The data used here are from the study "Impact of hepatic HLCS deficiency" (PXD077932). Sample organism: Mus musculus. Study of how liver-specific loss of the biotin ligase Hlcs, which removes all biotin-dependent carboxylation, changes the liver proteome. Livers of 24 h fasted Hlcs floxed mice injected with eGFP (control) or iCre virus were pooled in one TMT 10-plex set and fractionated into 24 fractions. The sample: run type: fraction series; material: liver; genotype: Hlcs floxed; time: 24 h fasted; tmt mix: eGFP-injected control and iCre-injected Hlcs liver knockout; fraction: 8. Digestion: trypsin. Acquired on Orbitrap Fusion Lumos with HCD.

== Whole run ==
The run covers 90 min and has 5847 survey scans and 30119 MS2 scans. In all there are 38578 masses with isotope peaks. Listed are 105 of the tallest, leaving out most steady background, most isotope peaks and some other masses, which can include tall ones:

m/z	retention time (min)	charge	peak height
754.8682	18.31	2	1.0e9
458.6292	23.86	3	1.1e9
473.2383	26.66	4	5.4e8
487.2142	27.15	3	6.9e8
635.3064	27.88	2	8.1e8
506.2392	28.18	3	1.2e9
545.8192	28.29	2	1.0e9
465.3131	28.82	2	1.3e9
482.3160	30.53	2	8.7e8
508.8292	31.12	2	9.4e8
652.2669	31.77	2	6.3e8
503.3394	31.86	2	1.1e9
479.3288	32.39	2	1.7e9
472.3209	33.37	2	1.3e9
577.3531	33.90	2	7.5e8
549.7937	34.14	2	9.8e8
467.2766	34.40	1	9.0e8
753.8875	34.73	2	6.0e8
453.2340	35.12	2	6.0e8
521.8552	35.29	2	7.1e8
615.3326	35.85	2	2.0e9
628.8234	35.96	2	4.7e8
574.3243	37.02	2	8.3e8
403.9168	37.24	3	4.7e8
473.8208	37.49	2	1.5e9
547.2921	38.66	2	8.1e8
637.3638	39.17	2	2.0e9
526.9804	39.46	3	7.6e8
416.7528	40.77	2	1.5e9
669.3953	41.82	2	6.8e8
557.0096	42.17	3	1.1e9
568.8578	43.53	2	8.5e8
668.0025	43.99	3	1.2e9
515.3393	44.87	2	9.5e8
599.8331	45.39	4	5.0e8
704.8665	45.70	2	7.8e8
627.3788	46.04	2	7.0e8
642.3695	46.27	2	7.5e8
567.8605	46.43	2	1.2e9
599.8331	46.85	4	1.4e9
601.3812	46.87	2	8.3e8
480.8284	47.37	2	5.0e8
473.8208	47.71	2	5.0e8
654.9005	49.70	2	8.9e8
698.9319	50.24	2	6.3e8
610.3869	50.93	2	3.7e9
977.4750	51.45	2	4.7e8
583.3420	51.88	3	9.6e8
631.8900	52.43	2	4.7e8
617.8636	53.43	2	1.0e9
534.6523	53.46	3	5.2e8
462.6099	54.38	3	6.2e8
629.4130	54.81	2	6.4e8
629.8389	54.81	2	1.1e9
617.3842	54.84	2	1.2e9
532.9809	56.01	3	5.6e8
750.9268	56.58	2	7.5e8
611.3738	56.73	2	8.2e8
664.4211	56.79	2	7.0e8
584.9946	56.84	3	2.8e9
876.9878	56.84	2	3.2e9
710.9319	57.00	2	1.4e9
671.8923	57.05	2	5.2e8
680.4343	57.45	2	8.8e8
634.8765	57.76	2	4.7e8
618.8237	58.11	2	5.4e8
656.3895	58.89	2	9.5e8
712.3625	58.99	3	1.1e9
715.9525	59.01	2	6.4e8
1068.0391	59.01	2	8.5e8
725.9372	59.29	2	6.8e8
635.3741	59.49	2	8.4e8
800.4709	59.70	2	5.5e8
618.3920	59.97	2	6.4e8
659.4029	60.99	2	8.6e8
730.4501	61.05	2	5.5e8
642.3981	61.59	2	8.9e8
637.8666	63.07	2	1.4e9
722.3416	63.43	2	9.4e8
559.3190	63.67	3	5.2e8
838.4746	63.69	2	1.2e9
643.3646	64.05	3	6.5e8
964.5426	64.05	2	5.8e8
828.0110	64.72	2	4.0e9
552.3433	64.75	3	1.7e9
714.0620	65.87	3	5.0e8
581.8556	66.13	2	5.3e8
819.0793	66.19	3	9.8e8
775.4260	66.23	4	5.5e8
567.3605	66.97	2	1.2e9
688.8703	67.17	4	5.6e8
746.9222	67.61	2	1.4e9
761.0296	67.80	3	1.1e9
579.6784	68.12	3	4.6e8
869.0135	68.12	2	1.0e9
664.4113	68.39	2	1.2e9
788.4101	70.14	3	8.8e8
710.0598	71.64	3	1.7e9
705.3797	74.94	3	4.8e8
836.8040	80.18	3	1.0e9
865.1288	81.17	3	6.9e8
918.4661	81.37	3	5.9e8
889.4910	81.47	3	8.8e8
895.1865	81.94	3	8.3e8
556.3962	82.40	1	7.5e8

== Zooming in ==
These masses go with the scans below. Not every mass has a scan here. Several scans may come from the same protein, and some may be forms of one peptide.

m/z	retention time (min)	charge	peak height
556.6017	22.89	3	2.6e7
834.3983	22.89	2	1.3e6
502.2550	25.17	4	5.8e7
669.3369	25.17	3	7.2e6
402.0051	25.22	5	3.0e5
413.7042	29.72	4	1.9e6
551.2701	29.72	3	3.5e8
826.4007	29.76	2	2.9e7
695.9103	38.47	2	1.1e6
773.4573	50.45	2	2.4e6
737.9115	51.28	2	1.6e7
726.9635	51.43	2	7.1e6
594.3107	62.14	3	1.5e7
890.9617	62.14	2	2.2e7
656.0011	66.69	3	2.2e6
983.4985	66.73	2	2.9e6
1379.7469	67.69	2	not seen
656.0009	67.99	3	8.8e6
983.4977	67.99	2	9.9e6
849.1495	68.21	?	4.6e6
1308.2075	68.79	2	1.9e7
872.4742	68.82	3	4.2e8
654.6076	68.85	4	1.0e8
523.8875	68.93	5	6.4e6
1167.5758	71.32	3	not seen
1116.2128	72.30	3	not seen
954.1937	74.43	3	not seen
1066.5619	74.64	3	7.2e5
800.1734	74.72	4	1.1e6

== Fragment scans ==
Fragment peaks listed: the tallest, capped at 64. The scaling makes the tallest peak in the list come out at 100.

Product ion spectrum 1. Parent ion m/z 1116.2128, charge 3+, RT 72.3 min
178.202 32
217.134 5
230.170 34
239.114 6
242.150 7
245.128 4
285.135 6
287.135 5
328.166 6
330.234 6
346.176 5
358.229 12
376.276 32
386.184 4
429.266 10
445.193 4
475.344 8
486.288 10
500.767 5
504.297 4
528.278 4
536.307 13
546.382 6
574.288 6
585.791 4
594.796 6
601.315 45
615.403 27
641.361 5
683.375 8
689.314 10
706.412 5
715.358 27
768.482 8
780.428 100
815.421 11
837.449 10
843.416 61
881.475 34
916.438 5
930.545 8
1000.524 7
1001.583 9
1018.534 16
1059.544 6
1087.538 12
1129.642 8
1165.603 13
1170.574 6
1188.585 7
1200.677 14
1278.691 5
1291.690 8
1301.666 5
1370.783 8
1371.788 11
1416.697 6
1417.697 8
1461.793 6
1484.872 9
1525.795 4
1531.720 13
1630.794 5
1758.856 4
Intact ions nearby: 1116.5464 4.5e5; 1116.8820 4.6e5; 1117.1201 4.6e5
Interpreted peaks: y_1 376.276, y_2 536.307, y_3 683.375, y_4 780.428, y_5 881.475, y_6 1018.534, y_7 1165.603, y_8 1278.691, b_1 358.229, b_2 429.266, b_3 486.288, b_4 601.315, b_5 715.358, b_6 843.416, b_8 1087.538, b_9 1188.585, b_10 1301.666, b_11 1416.697, b_12 1531.720, b_13 1630.794, b_14 1758.856, y_6-H2O 1000.524, y_6-H2O++ 500.767, b_9-H2O 1170.574, a_1 330.234, a_6 815.421, a_8 1059.544, internal PF-CO 217.134, internal HT 239.114, internal PF 245.128, internal FH 285.135, internal PFT-H2O 328.166, internal PFT 346.176, internal FHT 386.184, internal TLDD 445.193, internal PFTLD 574.288, internal PFTLDD 689.314, tag ion 230.170, b_11 iso1 1417.697
Best match: [+229.1629]-QAGN[+0.9840]NQPFTLDDVQYM[+15.9949]IFHTPFC[+57.0215]K[+229.1629]
Assignment confidence: 98%

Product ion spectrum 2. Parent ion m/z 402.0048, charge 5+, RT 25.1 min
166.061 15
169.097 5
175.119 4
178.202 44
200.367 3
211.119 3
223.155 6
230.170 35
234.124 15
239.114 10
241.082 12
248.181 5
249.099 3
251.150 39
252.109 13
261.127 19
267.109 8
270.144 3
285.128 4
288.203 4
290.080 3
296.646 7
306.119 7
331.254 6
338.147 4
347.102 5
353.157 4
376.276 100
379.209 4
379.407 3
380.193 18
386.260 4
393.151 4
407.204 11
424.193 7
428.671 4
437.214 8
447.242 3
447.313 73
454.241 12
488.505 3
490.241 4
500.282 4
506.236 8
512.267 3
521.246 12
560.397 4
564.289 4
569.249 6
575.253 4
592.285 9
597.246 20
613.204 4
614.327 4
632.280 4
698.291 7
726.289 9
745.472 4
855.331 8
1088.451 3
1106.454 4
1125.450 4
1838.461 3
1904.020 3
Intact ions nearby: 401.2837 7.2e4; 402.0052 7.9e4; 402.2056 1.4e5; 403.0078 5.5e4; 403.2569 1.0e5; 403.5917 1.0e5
Interpreted peaks: y_1 376.276, y_2 447.313, y_3 560.397, y_5 745.472, b_2 251.150, b_3 380.193, b_4 437.214, b_5 597.246, b_6 726.289, b_7 855.331, b_10-H2O 1106.454, a_2 223.155, a_5 569.249, a_6 698.291, internal PA 169.097, internal TH-CO 211.119, internal TH 239.114, internal HE-H2O 249.099, internal HN 252.109, internal HE 267.109, internal PAT 270.144, internal C[+57.0215]E 290.080, internal EGC[+57.0215] 347.102, internal THN 353.157, internal PATH 407.204, internal ATHN 424.193, internal PATHN 521.246, internal PATHNA 592.285, tag ion 230.170
Best match: IHEGC[+57.0215]EEPATHNALAK[+229.1629]
Assignment confidence: 99%

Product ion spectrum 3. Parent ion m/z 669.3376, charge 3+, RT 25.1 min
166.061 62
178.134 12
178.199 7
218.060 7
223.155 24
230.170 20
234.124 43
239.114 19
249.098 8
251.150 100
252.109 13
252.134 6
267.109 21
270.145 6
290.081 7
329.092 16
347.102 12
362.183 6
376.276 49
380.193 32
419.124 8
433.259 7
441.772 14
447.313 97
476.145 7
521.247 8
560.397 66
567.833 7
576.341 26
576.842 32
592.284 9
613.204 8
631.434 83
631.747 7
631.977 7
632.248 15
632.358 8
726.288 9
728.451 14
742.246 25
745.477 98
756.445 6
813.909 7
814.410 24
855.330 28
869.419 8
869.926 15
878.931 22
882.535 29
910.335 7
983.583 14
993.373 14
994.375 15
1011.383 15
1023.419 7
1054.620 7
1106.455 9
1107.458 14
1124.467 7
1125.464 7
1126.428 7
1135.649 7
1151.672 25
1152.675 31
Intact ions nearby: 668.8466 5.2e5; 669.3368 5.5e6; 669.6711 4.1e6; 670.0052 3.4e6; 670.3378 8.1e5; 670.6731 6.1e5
Same neutral mass as scan 2, in a different charge state and at about the same time. Recurring here: that scan's b_2, b_3, b_6, b_7, y_1, y_2, y_3 and y_5.
Interpreted peaks: y_1 376.276, y_2 447.313, y_3 560.397, y_4 631.434, y_5 745.477, y_6 882.535, y_6++ 441.772, y_7 983.583, y_8 1054.620, y_9 1151.672, y_9++ 576.341, y_13++ 813.909, b_2 251.150, b_3 380.193, b_6 726.288, b_7 855.330, b_9 1023.419, b_10 1124.467, y_5-NH3 728.451, y_6-NH3++ 433.259, y_9-NH3++ 567.833, y_14-H2O++ 869.419, b_3-H2O 362.183, b_10-H2O 1106.455, a_2 223.155, internal GC[+57.0215] 218.060, internal TH 239.114, internal HE-H2O 249.098, internal HN 252.109, internal PAT-H2O 252.134, internal HE 267.109, internal PAT 270.145, internal C[+57.0215]E 290.081, internal EGC[+57.0215]-H2O 329.092, internal EGC[+57.0215] 347.102, internal C[+57.0215]EE 419.124, internal EGC[+57.0215]E 476.145, internal PATHN 521.247, internal PATHNA 592.284, tag ion 230.170, y_9++ iso1 576.842, y_14-H2O++ iso1 869.926, b_10 iso1 1125.464, y_9 iso1 1152.675
Best match: IHEGC[+57.0215]EEPATHNALAK[+229.1629]
Assignment confidence: 99%

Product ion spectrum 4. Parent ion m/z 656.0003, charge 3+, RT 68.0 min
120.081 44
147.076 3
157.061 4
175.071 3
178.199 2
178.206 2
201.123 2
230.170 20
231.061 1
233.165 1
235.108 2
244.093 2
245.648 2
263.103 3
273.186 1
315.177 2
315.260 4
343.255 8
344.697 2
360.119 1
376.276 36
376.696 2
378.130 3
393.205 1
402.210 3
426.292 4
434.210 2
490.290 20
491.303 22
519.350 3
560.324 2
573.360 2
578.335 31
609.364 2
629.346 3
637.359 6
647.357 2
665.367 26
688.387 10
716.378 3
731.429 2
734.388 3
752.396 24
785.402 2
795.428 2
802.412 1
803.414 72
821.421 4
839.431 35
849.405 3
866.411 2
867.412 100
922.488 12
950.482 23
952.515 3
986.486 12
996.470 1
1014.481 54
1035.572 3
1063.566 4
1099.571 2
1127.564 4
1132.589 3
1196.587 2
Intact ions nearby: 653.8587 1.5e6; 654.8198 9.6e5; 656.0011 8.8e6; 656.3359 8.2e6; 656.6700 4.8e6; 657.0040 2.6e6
Interpreted peaks: y_1 376.276, y_2 491.303, y_3 578.335, y_4 665.367, y_6 839.431, y_7 952.515, b_1 343.255, b_2 490.290, b_3 637.359, b_5 867.412, b_6 1014.481, b_7 1127.564, y_3-H2O 560.324, y_4-H2O 647.357, y_6-H2O 821.421, b_2-CH4SO 426.292, b_3-CH4SO 573.360, b_4-CH4SO 688.387, b_5-CH4SO 803.414, b_5-H2O 849.405, b_6-CH4SO 950.482, b_6-H2O 996.470, b_7-CH4SO 1063.566, b_8-H2O 1196.587, a_1 315.260, a_3 609.364, a_6 986.486, a_7 1099.571, internal SS-CO 147.076, internal SS-H2O 157.061, internal SS 175.071, internal LS 201.123, internal N[+0.9840]D 231.061, internal FN[+0.9840]-CO 235.108, internal FN[+0.9840] 263.103, internal FN[+0.9840]D 378.130, imm. F 120.081, tag ion 230.170
Best match: [+229.1629]-LM[+15.9949]FN[+0.9840]DFLSSSSDK[+229.1629]
Assignment confidence: 85%

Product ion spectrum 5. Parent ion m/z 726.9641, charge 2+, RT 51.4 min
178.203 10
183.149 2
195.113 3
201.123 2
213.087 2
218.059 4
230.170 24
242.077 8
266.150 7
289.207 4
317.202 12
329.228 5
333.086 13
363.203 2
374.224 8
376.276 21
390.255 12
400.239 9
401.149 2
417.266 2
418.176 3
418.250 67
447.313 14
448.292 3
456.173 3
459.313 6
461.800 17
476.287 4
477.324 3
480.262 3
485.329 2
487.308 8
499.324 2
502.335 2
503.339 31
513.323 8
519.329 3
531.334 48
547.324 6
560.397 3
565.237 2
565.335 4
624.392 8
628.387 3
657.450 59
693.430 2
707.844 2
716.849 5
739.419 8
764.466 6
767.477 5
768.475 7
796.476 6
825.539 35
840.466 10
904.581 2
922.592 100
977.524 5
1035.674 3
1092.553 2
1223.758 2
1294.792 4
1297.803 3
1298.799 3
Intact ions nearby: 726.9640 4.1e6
Interpreted peaks: y_1 376.276, y_2 447.313, y_3 560.397, y_4 657.450, y_6 825.539, y_7 922.592, y_7++ 461.800, y_8 1035.674, b_1 317.202, b_2 418.250, b_3 531.334, b_4 628.387, b_6 796.476, b_2-H2O 400.239, b_3-H2O 513.323, a_1 289.207, a_2 390.255, a_3 503.339, internal PP 195.113, internal PPA 266.150, internal PPAP 363.203, internal PPAPL 476.287, internal PPAPLA 547.324, tag ion 230.170
Best match: [+229.1629]-STIPPAPLAK[+229.1629]
Assignment confidence: 99%

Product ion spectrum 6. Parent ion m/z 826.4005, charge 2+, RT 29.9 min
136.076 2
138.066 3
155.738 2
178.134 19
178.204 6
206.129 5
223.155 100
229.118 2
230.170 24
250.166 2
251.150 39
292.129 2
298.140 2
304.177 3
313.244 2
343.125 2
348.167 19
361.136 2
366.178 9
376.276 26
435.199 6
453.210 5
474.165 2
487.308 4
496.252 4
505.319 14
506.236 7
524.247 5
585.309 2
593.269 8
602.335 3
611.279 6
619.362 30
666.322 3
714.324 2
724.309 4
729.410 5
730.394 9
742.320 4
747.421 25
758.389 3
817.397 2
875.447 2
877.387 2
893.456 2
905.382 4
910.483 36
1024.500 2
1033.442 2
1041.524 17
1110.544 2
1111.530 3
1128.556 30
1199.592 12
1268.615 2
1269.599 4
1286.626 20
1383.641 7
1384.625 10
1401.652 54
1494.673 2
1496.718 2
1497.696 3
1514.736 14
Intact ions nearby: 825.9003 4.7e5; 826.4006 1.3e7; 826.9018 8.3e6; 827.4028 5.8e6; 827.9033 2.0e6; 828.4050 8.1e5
Interpreted peaks: y_1 376.276, y_2 505.319, y_3 619.362, y_4 747.421, y_5 910.483, y_6 1041.524, y_7 1128.556, y_8 1199.592, y_9 1286.626, y_10 1401.652, y_11 1514.736, b_2 251.150, b_3 366.178, b_4 453.210, b_5 524.247, b_6 611.279, b_7 742.320, b_8 905.382, b_9 1033.442, y_2-H2O 487.308, y_3-NH3 602.335, y_4-H2O 729.410, y_4-NH3 730.394, y_5-NH3 893.456, y_6-NH3 1024.500, y_7-H2O 1110.544, y_7-NH3 1111.530, y_9-H2O 1268.615, y_9-NH3 1269.599, y_10-H2O 1383.641, y_10-NH3 1384.625, y_11-H2O 1496.718, b_3-H2O 348.167, b_4-H2O 435.199, b_5-H2O 506.236, b_6-H2O 593.269, b_7-H2O 724.309, a_2 223.155, a_5 496.252, a_7 714.324, a_8 877.387, p-H2O++ 817.397, internal ID 229.118, internal YQ 292.129, internal DSAS 361.136, imm. Y 136.076, tag ion 230.170
Best match: HIDSASMYQNEK[+229.1629]
Assignment confidence: 99%

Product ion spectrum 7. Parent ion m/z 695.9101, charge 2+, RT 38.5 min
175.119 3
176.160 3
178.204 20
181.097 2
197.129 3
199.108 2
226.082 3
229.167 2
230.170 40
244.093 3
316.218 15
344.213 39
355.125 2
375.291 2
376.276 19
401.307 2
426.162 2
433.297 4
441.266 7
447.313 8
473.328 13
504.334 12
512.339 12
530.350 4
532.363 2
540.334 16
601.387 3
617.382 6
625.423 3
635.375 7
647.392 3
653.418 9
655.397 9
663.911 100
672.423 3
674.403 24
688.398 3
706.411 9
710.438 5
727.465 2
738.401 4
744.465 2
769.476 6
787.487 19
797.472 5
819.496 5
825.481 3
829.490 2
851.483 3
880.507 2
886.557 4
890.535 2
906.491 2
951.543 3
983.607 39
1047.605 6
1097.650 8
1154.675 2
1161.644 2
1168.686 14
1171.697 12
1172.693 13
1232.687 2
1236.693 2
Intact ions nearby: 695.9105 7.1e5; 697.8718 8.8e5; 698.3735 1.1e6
Interpreted peaks: y_1 376.276, y_2 447.313, y_5 738.401, y_6 851.483, y_8 1047.605, b_1 344.213, b_2 441.266, b_3 540.334, b_4 653.418, b_5 710.438, b_6 797.472, y_3-CH4SO 530.350, y_4-CH4SO 617.382, y_5-CH4SO 674.403, y_6-CH4SO 787.487, y_7-CH4SO 886.557, y_8-CH4SO 983.607, b_7-CH4SO 880.507, b_8-CH4SO 951.543, a_1 316.218, a_3 512.339, a_4 625.423, a_6 769.476, p-CH4SO++ 663.911, tag ion 230.170
Best match: [+229.1629]-NPVLGSM[+15.9949]AK[+229.1629]
Assignment confidence: 99%

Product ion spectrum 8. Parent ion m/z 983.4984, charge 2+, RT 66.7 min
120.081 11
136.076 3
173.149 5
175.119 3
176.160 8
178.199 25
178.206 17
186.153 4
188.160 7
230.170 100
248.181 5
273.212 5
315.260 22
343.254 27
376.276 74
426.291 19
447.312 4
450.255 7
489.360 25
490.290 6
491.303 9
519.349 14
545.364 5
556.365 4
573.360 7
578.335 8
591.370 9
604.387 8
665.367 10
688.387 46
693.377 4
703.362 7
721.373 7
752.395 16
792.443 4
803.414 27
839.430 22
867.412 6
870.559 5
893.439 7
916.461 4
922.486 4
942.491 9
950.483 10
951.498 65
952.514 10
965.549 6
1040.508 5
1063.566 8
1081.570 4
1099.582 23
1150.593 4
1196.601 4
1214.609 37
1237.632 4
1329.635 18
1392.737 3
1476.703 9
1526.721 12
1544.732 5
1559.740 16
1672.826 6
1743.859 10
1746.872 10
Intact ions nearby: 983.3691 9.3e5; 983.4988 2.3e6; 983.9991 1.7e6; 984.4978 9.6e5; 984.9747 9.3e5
Same neutral mass as scan 4, in a different charge state. Shared peaks include that scan's b_2, b_5, y_1, y_2, y_3, y_4, y_6 and y_7.
Interpreted peaks: y_1 376.276, y_2 491.303, y_3 578.335, y_4 665.367, y_6 839.430, y_7 952.514, y_8 1099.582, y_10 1329.635, y_11 1476.703, b_1 343.254, b_2 490.290, b_5 867.412, y_8-H2O 1081.570, y_12-CH4SO 1559.740, b_2-CH4SO 426.291, b_3-CH4SO 573.360, b_4-CH4SO 688.387, b_5-CH4SO 803.414, b_6-CH4SO 950.483, b_7-CH4SO 1063.566, b_8-CH4SO 1150.593, b_9-CH4SO 1237.632, b_12-CH4SO 1526.721, a_1 315.260, p-CH4SO++ 951.498, imm. F 120.081, tag ion 230.170
Best match: [+229.1629]-LM[+15.9949]FN[+0.9840]DFLSSSSDK[+229.1629]
Assignment confidence: 99%

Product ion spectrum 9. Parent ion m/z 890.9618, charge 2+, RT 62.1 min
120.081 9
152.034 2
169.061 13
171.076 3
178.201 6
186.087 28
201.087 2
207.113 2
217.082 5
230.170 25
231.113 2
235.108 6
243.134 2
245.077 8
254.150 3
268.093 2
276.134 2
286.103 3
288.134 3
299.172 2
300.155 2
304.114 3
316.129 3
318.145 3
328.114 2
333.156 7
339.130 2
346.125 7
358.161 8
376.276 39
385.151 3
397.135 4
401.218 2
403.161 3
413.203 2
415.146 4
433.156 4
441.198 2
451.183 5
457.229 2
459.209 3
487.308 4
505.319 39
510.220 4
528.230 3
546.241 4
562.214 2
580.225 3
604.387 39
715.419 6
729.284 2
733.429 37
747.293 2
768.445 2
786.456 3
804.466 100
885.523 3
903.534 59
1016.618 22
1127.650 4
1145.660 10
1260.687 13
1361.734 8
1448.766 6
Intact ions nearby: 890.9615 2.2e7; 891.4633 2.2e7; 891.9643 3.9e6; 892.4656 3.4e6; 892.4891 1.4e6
Interpreted peaks: y_1 376.276, y_2 505.319, y_3 604.387, y_4 733.429, y_5 804.466, y_6 903.534, y_7 1016.618, y_8 1145.660, y_9 1260.687, y_10 1361.734, y_11 1448.766, b_2 186.087, b_3 333.156, y_2-H2O 487.308, y_4-H2O 715.419, y_5-H2O 786.456, y_6-H2O 885.523, y_8-H2O 1127.650, b_2-NH3 169.061, b_3-NH3 316.129, b_4-NH3 403.161, b_7-H2O 747.293, internal AE 201.087, internal FS-CO 207.113, internal TD 217.082, internal FS 235.108, internal EL 243.134, internal DE 245.077, internal QF 276.134, internal STD-H2O 286.103, internal VAE 300.155, internal STD 304.114, internal TDE-H2O 328.114, internal TDE 346.125, internal DEL 358.161, internal STDE 433.156, internal FSTD 451.183, internal DELV 457.229, internal TDEL 459.209, imm. F 120.081, tag ion 230.170
Best match: GQFSTDELVAEVEK[+229.1629]
Assignment confidence: 99%

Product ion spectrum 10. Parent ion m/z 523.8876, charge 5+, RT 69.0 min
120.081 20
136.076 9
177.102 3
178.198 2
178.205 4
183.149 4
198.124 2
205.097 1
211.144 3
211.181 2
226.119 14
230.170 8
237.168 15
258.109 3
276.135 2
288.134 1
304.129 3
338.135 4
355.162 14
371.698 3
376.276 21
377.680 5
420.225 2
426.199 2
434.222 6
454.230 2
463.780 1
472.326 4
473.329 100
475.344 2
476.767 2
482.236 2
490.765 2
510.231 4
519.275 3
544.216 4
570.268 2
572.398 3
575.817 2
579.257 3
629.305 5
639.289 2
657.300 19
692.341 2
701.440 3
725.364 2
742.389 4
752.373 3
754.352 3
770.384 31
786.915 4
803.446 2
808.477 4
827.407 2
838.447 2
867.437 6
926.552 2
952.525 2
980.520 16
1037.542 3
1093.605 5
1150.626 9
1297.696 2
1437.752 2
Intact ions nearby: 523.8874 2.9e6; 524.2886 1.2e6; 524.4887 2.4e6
Interpreted peaks: y_1 376.276, y_2 473.329, y_2++ 237.168, y_3 572.398, y_4 701.440, y_6 926.552, y_6++ 463.780, b_5 510.231, b_6 657.300, b_7 770.384, b_8 867.437, b_8++ 434.222, b_9 980.520, b_9++ 490.765, b_10 1093.605, b_11 1150.626, b_11++ 575.817, b_12 1297.696, b_4-H2O 355.162, b_6-H2O 639.289, b_7-H2O 752.373, b_14-H2O 1437.752, a_5 482.236, a_6 629.305, a_7 742.389, a_9 952.525, internal GF-CO 177.102, internal IP-CO 183.149, internal PQ-CO 198.124, internal GF 205.097, internal IP 211.144, internal PQ 226.119, internal QE 258.109, internal APQE 426.199, internal PQEV 454.230, imm. F 120.081, imm. Y 136.076, tag ion 230.170
Best match: LSDGHFIPILGFGTYAPQEVPK[+229.1629]
Assignment confidence: 99%

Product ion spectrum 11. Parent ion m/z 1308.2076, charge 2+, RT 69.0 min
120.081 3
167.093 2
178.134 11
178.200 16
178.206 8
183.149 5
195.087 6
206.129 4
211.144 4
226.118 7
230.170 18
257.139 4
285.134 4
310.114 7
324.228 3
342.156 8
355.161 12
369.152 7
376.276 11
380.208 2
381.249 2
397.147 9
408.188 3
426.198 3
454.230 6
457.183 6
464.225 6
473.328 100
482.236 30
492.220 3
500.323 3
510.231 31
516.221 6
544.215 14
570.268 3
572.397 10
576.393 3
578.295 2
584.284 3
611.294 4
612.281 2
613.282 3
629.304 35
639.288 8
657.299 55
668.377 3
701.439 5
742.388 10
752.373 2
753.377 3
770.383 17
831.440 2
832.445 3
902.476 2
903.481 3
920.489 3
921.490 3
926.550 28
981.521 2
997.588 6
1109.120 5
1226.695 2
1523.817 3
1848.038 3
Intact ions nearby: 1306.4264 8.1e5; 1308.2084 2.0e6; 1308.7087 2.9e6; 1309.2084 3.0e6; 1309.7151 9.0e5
The same neutral mass as scan 10, in a different charge state and at about the same time. Recurring here: that scan's b_5, b_6, b_7, y_1, y_2, y_3, y_4 and y_6.
Interpreted peaks: y_1 376.276, y_2 473.328, y_3 572.397, y_4 701.439, y_6 926.550, y_7 997.588, b_5 510.231, b_6 657.299, b_7 770.383, b_4-H2O 355.161, b_5-H2O 492.220, b_6-H2O 639.288, b_7-H2O 752.373, a_5 482.236, a_6 629.304, a_7 742.388, internal GH-CO 167.093, internal IP-CO 183.149, internal GH 195.087, internal IP 211.144, internal PQ 226.118, internal HF-CO 257.139, internal HF 285.134, internal DGH 310.114, internal IPI 324.228, internal GHF 342.156, internal PILG 381.249, internal SDGH 397.147, internal APQE 426.198, internal PQEV 454.230, internal DGHF 457.183, imm. F 120.081, tag ion 230.170
Best match: LSDGHFIPILGFGTYAPQEVPK[+229.1629]
Assignment confidence: 90%

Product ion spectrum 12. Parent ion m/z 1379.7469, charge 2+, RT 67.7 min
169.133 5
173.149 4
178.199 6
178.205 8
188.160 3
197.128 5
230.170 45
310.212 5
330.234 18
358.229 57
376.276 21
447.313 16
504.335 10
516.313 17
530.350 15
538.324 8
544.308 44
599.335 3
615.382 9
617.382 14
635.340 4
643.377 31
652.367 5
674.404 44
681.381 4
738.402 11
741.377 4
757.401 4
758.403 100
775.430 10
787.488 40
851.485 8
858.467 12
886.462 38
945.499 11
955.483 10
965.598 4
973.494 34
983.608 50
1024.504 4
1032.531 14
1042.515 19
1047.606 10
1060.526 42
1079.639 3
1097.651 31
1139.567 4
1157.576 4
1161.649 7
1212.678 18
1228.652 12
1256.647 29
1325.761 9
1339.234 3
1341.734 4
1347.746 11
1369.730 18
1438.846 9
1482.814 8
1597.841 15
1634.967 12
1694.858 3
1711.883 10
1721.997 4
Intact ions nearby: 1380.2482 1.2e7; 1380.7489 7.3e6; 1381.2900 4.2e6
Compared with scan 7, the neutral mass is about 1367.67 Da heavier. The peaks in common include that scan's y_1, y_2, y_5, y_6 and y_8. Shifted by that mass: that scan's b_1 to 1711.883 (b_13 here).
Interpreted peaks: y_1 376.276, y_2 447.313, y_4 681.381, y_5 738.402, y_6 851.485, y_8 1047.606, y_9 1161.649, b_1 358.229, b_2 544.308, b_3 643.377, b_4 758.403, b_5 886.462, b_6 973.494, b_7 1060.526, b_8 1157.576, b_9 1256.647, b_10 1369.730, b_11 1482.814, b_12 1597.841, b_13 1711.883, y_3-CH4SO 530.350, y_4-CH4SO 617.382, y_5-CH4SO 674.404, y_6-CH4SO 787.488, y_8-CH4SO 983.608, y_9-CH4SO 1097.651, y_10-CH4SO 1212.678, y_11-CH4SO 1325.761, y_12-CH4SO 1438.846, y_14-CH4SO 1634.967, y_15-CH4SO 1721.997, b_4-NH3 741.377, b_6-H2O 955.483, b_7-H2O 1042.515, b_8-H2O 1139.567, b_13-NH3 1694.858, a_1 330.234, a_2 516.313, a_3 615.382, a_5 858.467, a_6 945.499, a_7 1032.531, a_9 1228.652, a_10 1341.734, p-CH4SO++ 1347.746, internal PV-CO 169.133, internal PV 197.128, internal PVL 310.212, internal PVLLD 538.324, internal PVLLDN 652.367, tag ion 230.170
Best match: [+229.1629]-QWVDQSSPVLLDNPVLGSM[+15.9949]AK[+229.1629]
Assignment confidence: 99%

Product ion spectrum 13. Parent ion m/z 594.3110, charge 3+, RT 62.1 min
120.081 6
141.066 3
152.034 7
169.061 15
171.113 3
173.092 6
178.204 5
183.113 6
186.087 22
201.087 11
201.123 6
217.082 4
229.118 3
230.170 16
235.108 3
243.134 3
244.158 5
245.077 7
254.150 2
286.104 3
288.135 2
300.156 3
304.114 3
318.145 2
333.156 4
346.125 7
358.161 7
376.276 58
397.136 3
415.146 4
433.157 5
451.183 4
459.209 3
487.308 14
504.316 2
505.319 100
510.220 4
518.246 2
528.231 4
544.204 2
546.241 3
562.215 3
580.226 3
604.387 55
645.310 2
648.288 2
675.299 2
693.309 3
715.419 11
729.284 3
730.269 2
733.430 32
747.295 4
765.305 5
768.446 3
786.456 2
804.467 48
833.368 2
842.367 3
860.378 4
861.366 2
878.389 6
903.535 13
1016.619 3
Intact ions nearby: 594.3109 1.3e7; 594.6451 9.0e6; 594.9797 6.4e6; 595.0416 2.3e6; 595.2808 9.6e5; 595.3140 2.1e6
Same neutral mass as scan 9, in a different charge state and at about the same time. Recurring here: that scan's b_3, y_1, y_2, y_3, y_4, y_5, y_6 and y_7.
Interpreted peaks: y_1 376.276, y_2 505.319, y_3 604.387, y_4 733.430, y_5 804.467, y_6 903.535, y_7 1016.619, b_2 186.087, b_3 333.156, b_7 765.305, b_8 878.389, y_2-H2O 487.308, y_2-H2O++ 244.158, y_4-H2O 715.419, y_5-H2O 786.456, b_2-NH3 169.061, b_7-H2O 747.295, b_8-H2O 860.378, b_8-NH3 861.366, internal VA 171.113, internal AE-CO 173.092, internal AE 201.087, internal EV-CO 201.123, internal TD 217.082, internal EV 229.118, internal FS 235.108, internal EL 243.134, internal DE 245.077, internal STD-H2O 286.104, internal VAE 300.156, internal STD 304.114, internal TDE 346.125, internal DEL 358.161, internal STDE 433.157, internal FSTD 451.183, internal TDEL 459.209, imm. F 120.081, tag ion 230.170
Best match: GQFSTDELVAEVEK[+229.1629]
Assignment confidence: 99%

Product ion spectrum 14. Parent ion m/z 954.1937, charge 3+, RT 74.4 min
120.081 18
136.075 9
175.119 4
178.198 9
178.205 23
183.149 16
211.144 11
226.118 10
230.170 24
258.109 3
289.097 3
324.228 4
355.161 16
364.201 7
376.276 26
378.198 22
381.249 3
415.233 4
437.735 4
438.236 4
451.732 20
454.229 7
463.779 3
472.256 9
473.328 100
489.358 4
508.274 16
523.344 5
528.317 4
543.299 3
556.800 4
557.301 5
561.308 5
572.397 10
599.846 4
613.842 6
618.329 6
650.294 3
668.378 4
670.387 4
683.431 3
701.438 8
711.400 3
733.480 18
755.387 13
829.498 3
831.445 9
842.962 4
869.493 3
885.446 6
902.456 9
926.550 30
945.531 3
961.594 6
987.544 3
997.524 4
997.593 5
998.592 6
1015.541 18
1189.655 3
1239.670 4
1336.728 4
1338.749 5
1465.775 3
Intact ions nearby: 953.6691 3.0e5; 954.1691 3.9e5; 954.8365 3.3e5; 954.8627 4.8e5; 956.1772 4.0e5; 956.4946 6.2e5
Interpreted peaks: -
Best match: unidentified

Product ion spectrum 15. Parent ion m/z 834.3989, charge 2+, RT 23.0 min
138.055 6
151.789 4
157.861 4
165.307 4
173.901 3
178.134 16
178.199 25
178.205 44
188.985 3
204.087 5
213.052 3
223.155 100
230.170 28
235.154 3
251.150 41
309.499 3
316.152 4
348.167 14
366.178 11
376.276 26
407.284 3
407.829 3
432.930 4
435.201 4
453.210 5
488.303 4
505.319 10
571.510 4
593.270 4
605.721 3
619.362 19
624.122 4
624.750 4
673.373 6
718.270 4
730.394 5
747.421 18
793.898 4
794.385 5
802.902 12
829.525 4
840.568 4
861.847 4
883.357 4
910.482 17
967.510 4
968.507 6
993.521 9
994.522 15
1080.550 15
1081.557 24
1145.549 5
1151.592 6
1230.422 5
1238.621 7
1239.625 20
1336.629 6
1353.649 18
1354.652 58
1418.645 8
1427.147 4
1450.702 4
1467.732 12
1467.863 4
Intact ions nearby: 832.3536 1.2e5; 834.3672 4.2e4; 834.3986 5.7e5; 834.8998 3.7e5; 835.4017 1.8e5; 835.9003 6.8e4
Against scan 6, the neutral mass is about 16.00 Da heavier. Recurring here: that scan's b_2, b_3, b_4, y_1, y_2, y_3, y_4 and y_5.
Interpreted peaks: y_1 376.276, y_2 505.319, y_3 619.362, y_4 747.421, y_5 910.482, b_2 251.150, b_3 366.178, b_4 453.210, y_4-NH3 730.394, y_6-CH4SO 993.521, y_7-CH4SO 1080.550, y_8-CH4SO 1151.592, y_9-CH4SO 1238.621, y_10-CH4SO 1353.649, b_3-H2O 348.167, b_4-H2O 435.201, b_6-H2O 593.270, a_2 223.155, internal IDS 316.152, tag ion 230.170
Best match: HIDSASM[+15.9949]YQNEK[+229.1629]
Assignment confidence: 99%

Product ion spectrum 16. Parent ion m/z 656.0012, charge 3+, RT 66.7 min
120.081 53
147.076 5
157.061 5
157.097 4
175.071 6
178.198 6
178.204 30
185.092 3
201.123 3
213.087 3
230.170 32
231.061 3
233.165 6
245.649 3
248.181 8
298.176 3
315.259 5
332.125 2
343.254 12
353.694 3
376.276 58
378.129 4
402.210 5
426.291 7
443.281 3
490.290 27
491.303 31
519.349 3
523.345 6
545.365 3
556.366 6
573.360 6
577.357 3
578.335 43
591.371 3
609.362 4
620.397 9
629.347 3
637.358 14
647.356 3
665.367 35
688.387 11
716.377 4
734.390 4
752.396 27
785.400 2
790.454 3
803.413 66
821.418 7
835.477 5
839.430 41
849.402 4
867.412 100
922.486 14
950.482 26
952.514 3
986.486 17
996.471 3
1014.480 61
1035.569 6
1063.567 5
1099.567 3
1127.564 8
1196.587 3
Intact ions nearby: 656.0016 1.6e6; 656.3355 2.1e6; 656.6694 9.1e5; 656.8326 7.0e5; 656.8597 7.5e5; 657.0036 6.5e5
Same neutral mass as scan 8, in a different charge state and at about the same time. Shared peaks include that scan's b_2, b_5, y_1, y_2, y_3, y_4, y_6 and y_7.
Interpreted peaks: y_1 376.276, y_2 491.303, y_3 578.335, y_4 665.367, y_6 839.430, y_7 952.514, b_1 343.254, b_2 490.290, b_3 637.358, b_5 867.412, b_6 1014.480, b_7 1127.564, y_4-H2O 647.356, y_5-H2O 734.390, y_6-H2O 821.418, b_2-CH4SO 426.291, b_3-CH4SO 573.360, b_4-CH4SO 688.387, b_5-CH4SO 803.413, b_5-H2O 849.402, b_6-CH4SO 950.482, b_6-H2O 996.471, b_7-CH4SO 1063.567, b_8-H2O 1196.587, a_1 315.259, a_3 609.362, a_6 986.486, a_7 1099.567, internal SS-CO 147.076, internal SS-H2O 157.061, internal SS 175.071, internal LS 201.123, internal N[+0.9840]D 231.061, internal FN[+0.9840]D 378.129, imm. F 120.081, tag ion 230.170
Best match: [+229.1629]-LM[+15.9949]FN[+0.9840]DFLSSSSDK[+229.1629]
Assignment confidence: 90%

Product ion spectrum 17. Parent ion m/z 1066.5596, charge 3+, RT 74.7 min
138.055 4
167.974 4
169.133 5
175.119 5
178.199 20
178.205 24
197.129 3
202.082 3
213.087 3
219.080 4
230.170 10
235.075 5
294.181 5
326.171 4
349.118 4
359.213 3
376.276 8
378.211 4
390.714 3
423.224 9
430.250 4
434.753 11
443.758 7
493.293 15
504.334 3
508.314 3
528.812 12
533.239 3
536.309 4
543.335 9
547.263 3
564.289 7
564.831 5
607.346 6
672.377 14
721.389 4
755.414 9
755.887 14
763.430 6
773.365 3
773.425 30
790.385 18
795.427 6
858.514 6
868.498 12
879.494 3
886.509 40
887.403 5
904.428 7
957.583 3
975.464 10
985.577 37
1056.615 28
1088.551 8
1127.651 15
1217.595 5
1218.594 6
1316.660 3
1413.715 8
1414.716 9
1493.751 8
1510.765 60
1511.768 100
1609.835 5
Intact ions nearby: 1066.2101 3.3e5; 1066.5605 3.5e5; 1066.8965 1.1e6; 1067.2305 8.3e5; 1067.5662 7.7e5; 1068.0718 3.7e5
Interpreted peaks: y_1 175.119, y_4 564.289, y_6 790.385, y_7 904.428, y_8 975.464, y_9 1088.551, y_10 1217.595, y_11 1316.660, y_12 1413.715, y_13 1510.765, y_13++ 755.887, y_14 1609.835, b_1 359.213, b_2 430.250, b_3 543.335, b_4 672.377, b_5 773.425, b_6 886.509, b_7 985.577, b_8 1056.615, b_9 1127.651, y_4-NH3 547.263, y_6-NH3 773.365, y_7-NH3 887.403, y_13-NH3 1493.751, b_5-H2O 755.414, b_6-H2O 868.498, a_6 858.514, a_7 957.583, internal VP-CO 169.133, internal VP 197.129, internal SN 202.082, internal AM[+15.9949] 219.080, internal M[+15.9949]S 235.075, internal VPP 294.181, internal PVE 326.171, internal M[+15.9949]SN 349.118, internal PPVE 423.224, internal PPVEL 536.309, internal PPVELA 607.346, tag ion 230.170, y_10 iso1 1218.594, y_12 iso1 1414.716, y_13 iso1 1511.768
Best match: [+229.1629]-EAIETIVAAM[+15.9949]SNLVPPVELANPENQFR
Assignment confidence: 99%

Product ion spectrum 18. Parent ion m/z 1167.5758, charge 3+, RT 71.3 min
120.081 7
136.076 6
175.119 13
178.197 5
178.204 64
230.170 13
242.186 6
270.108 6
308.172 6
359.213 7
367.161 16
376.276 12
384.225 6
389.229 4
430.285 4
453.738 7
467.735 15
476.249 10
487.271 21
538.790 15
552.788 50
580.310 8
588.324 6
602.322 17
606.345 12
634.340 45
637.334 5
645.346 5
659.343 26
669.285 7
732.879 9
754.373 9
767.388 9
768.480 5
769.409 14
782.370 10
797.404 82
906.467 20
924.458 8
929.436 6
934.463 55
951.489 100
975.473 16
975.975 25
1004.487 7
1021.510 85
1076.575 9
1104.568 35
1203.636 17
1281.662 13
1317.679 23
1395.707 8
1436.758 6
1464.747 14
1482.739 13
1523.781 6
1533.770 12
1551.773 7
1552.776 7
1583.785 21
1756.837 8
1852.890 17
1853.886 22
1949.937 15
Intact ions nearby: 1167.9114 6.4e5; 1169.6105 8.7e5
Interpreted peaks: y_1 175.119, y_4 580.310, y_7 924.458, y_8 1021.510, y_10 1281.662, y_11 1395.707, y_12 1482.739, y_13 1583.785, y_16 1852.890, y_17 1949.937, y_17++ 975.473, b_1 359.213, b_2 487.271, b_3 634.340, b_4 797.404, b_5 934.463, b_5++ 467.735, b_6 1104.568, b_6++ 552.788, b_7 1203.636, b_7++ 602.322, b_8 1317.679, b_8++ 659.343, b_9 1464.747, b_9++ 732.879, b_10 1551.773, y_8-NH3 1004.487, b_10-H2O 1533.770, b_10-H2O++ 767.388, a_3 606.345, a_4 769.409, a_5 906.467, a_6 1076.575, a_9 1436.758, a_10 1523.781, internal PGD 270.108, internal HK[+42.0106] 308.172, internal PPGD 367.161, internal K[+42.0106]VN 384.225, imm. F 120.081, imm. Y 136.076, tag ion 230.170, y_17++ iso1 975.975, b_10 iso1 1552.776, y_16 iso1 1853.886
Best match: [+229.1629]-EQFYHK[+42.0106]VNFSPPGDTSNLFPGTWYLER
Assignment confidence: 90%

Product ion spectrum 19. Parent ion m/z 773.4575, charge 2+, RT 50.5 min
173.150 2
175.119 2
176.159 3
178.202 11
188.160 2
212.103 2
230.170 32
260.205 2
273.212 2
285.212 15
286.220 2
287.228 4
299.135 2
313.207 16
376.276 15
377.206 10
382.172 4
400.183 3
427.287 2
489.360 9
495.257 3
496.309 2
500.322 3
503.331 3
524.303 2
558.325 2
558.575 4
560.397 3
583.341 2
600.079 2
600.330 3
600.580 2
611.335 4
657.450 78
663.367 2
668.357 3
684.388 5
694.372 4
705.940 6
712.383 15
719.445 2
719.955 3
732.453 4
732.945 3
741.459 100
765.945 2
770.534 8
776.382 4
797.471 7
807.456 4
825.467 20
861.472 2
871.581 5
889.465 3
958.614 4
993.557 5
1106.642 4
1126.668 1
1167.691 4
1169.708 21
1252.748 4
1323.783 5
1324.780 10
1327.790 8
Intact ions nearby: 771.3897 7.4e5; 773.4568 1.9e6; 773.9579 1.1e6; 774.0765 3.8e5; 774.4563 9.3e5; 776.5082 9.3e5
Interpreted peaks: y_1 376.276, y_2 489.360, y_3 560.397, y_4 657.450, y_5 770.534, y_6 871.581, y_7 958.614, y_9 1169.708, b_1 377.206, b_5 776.382, b_6 889.465, y_6-H2O++ 427.287, b_3-CH4SO 524.303, b_4-CH4SO 611.335, b_5-CH4SO 712.383, b_6-CH4SO 825.467, b_8-CH4SO 993.557, b_9-CH4SO 1106.642, a_6 861.472, p-CH4SO++ 741.459, internal PNS 299.135, internal PNST 400.183, tag ion 230.170
Best match: [+229.1629]-M[+15.9949]PNSTIPALK[+229.1629]
Assignment confidence: 99%

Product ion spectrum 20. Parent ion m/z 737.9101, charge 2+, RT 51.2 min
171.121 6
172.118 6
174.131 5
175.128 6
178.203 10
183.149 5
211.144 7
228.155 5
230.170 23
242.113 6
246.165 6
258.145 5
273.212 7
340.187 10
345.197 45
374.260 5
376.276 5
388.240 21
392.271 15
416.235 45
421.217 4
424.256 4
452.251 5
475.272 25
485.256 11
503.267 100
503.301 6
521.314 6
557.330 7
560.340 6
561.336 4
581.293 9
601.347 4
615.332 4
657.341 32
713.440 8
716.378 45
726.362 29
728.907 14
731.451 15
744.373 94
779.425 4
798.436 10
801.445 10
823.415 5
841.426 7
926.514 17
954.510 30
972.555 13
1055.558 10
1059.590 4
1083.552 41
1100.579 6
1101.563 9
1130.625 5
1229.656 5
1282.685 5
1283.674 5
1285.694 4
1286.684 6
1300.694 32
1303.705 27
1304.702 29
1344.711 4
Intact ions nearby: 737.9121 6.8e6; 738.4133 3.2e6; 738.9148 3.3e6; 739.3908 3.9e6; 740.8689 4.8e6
Interpreted peaks: -
Best match: unassigned

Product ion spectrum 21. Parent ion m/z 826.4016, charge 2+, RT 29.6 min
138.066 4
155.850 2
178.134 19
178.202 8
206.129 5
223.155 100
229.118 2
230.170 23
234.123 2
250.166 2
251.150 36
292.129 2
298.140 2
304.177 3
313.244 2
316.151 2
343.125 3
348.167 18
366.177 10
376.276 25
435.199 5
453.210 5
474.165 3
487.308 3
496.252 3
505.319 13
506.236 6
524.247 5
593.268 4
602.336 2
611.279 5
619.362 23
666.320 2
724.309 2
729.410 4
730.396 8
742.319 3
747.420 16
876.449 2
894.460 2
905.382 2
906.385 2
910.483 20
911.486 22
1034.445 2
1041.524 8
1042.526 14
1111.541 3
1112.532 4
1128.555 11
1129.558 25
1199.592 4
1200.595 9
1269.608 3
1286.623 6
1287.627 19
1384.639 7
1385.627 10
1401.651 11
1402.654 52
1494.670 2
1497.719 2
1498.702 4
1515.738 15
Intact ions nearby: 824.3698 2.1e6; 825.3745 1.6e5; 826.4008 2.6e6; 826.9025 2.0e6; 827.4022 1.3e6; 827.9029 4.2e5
The same precursor as scan 6 and at about the same time. Recurring here: scan 6's y_3, y_4, y_5, y_6, y_7, y_8, y_9 and y_10.
Interpreted peaks: y_1 376.276, y_2 505.319, y_3 619.362, y_4 747.420, y_5 910.483, y_6 1041.524, y_7 1128.555, y_8 1199.592, y_9 1286.623, y_10 1401.651, b_2 251.150, b_3 366.177, b_4 453.210, b_5 524.247, b_6 611.279, b_7 742.319, b_8 905.382, y_2-H2O 487.308, y_3-NH3 602.336, y_4-H2O 729.410, y_4-NH3 730.396, y_9-NH3 1269.608, y_11-NH3 1497.719, b_3-H2O 348.167, b_4-H2O 435.199, b_5-H2O 506.236, b_6-H2O 593.268, b_7-H2O 724.309, a_2 223.155, a_5 496.252, internal ID 229.118, internal YQ 292.129, internal IDS-H2O 298.140, internal IDS 316.151, tag ion 230.170, b_8 iso1 906.385, y_5 iso1 911.486
Best match: HIDSASMYQNEK[+229.1629]
Assignment confidence: 99%

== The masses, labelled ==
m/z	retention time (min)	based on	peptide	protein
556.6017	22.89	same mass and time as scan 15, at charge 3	HIDSASM[+15.9949]YQNEK[+229.1629]	Akr1c6
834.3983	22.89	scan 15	HIDSASM[+15.9949]YQNEK[+229.1629]	Akr1c6
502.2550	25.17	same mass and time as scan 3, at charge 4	IHEGC[+57.0215]EEPATHNALAK[+229.1629]	Cltc
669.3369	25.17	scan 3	IHEGC[+57.0215]EEPATHNALAK[+229.1629]	Cltc
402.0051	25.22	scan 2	IHEGC[+57.0215]EEPATHNALAK[+229.1629]	Cltc
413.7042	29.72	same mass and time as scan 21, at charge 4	HIDSASMYQNEK[+229.1629]	Akr1c6
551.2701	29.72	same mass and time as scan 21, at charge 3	HIDSASMYQNEK[+229.1629]	Akr1c6
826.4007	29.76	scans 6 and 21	HIDSASMYQNEK[+229.1629]	Akr1c6
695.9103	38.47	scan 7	[+229.1629]-NPVLGSM[+15.9949]AK[+229.1629]	Akr1c6
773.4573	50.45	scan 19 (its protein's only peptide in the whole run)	[+229.1629]-M[+15.9949]PNSTIPALK[+229.1629]	Lpcat3 (rests on one peptide)
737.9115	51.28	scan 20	not assigned	-
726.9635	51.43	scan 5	[+229.1629]-STIPPAPLAK[+229.1629]	Hmgcs2
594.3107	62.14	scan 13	GQFSTDELVAEVEK[+229.1629]	Cltc
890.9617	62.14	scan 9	GQFSTDELVAEVEK[+229.1629]	Cltc
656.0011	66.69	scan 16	[+229.1629]-LM[+15.9949]FN[+0.9840]DFLSSSSDK[+229.1629]	Hmgcs2
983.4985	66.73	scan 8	[+229.1629]-LM[+15.9949]FN[+0.9840]DFLSSSSDK[+229.1629]	Hmgcs2
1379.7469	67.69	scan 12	[+229.1629]-QWVDQSSPVLLDNPVLGSM[+15.9949]AK[+229.1629]	Akr1c6
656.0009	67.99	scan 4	[+229.1629]-LM[+15.9949]FN[+0.9840]DFLSSSSDK[+229.1629]	Hmgcs2
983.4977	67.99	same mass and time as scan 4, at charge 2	[+229.1629]-LM[+15.9949]FN[+0.9840]DFLSSSSDK[+229.1629]	Hmgcs2
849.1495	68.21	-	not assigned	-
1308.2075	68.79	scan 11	LSDGHFIPILGFGTYAPQEVPK[+229.1629]	Akr1c6
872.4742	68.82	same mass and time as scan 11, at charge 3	LSDGHFIPILGFGTYAPQEVPK[+229.1629]	Akr1c6
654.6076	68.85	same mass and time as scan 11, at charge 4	LSDGHFIPILGFGTYAPQEVPK[+229.1629]	Akr1c6
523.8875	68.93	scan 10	LSDGHFIPILGFGTYAPQEVPK[+229.1629]	Akr1c6
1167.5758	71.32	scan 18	[+229.1629]-EQFYHK[+42.0106]VNFSPPGDTSNLFPGTWYLER	Hmgcs2
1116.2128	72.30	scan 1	[+229.1629]-QAGN[+0.9840]NQPFTLDDVQYM[+15.9949]IFHTPFC[+57.0215]K[+229.1629]	Hmgcs2
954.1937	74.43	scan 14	not assigned	-
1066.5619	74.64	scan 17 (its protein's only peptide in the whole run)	[+229.1629]-EAIETIVAAM[+15.9949]SNLVPPVELANPENQFR	Gnas (rests on one peptide)
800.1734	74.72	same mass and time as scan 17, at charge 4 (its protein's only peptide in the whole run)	[+229.1629]-EAIETIVAAM[+15.9949]SNLVPPVELANPENQFR	Gnas (rests on one peptide)

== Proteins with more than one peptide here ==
- Scans 1, 4, 5, 8, 16 and 18: 4 peptides of Hydroxymethylglutaryl-CoA synthase, mitochondrial (Hmgcs2, P54869). These scans cover residues 37-46, 283-306, 315-327 and 468-494 of its 508 residues.
- Scans 2, 3, 9 and 13: 2 peptides of Clathrin heavy chain 1 (Cltc, Q68FD5). These scans cover residues 838-851 and 866-881 of its 1675 residues.
- Scans 6, 7, 10, 11, 12, 15 and 21: 4 peptides of Estradiol 17 beta-dehydrogenase 5 (Akr1c6, P70694). These scans cover residues 10-31, 48-59 and 226-246 of its 323 residues.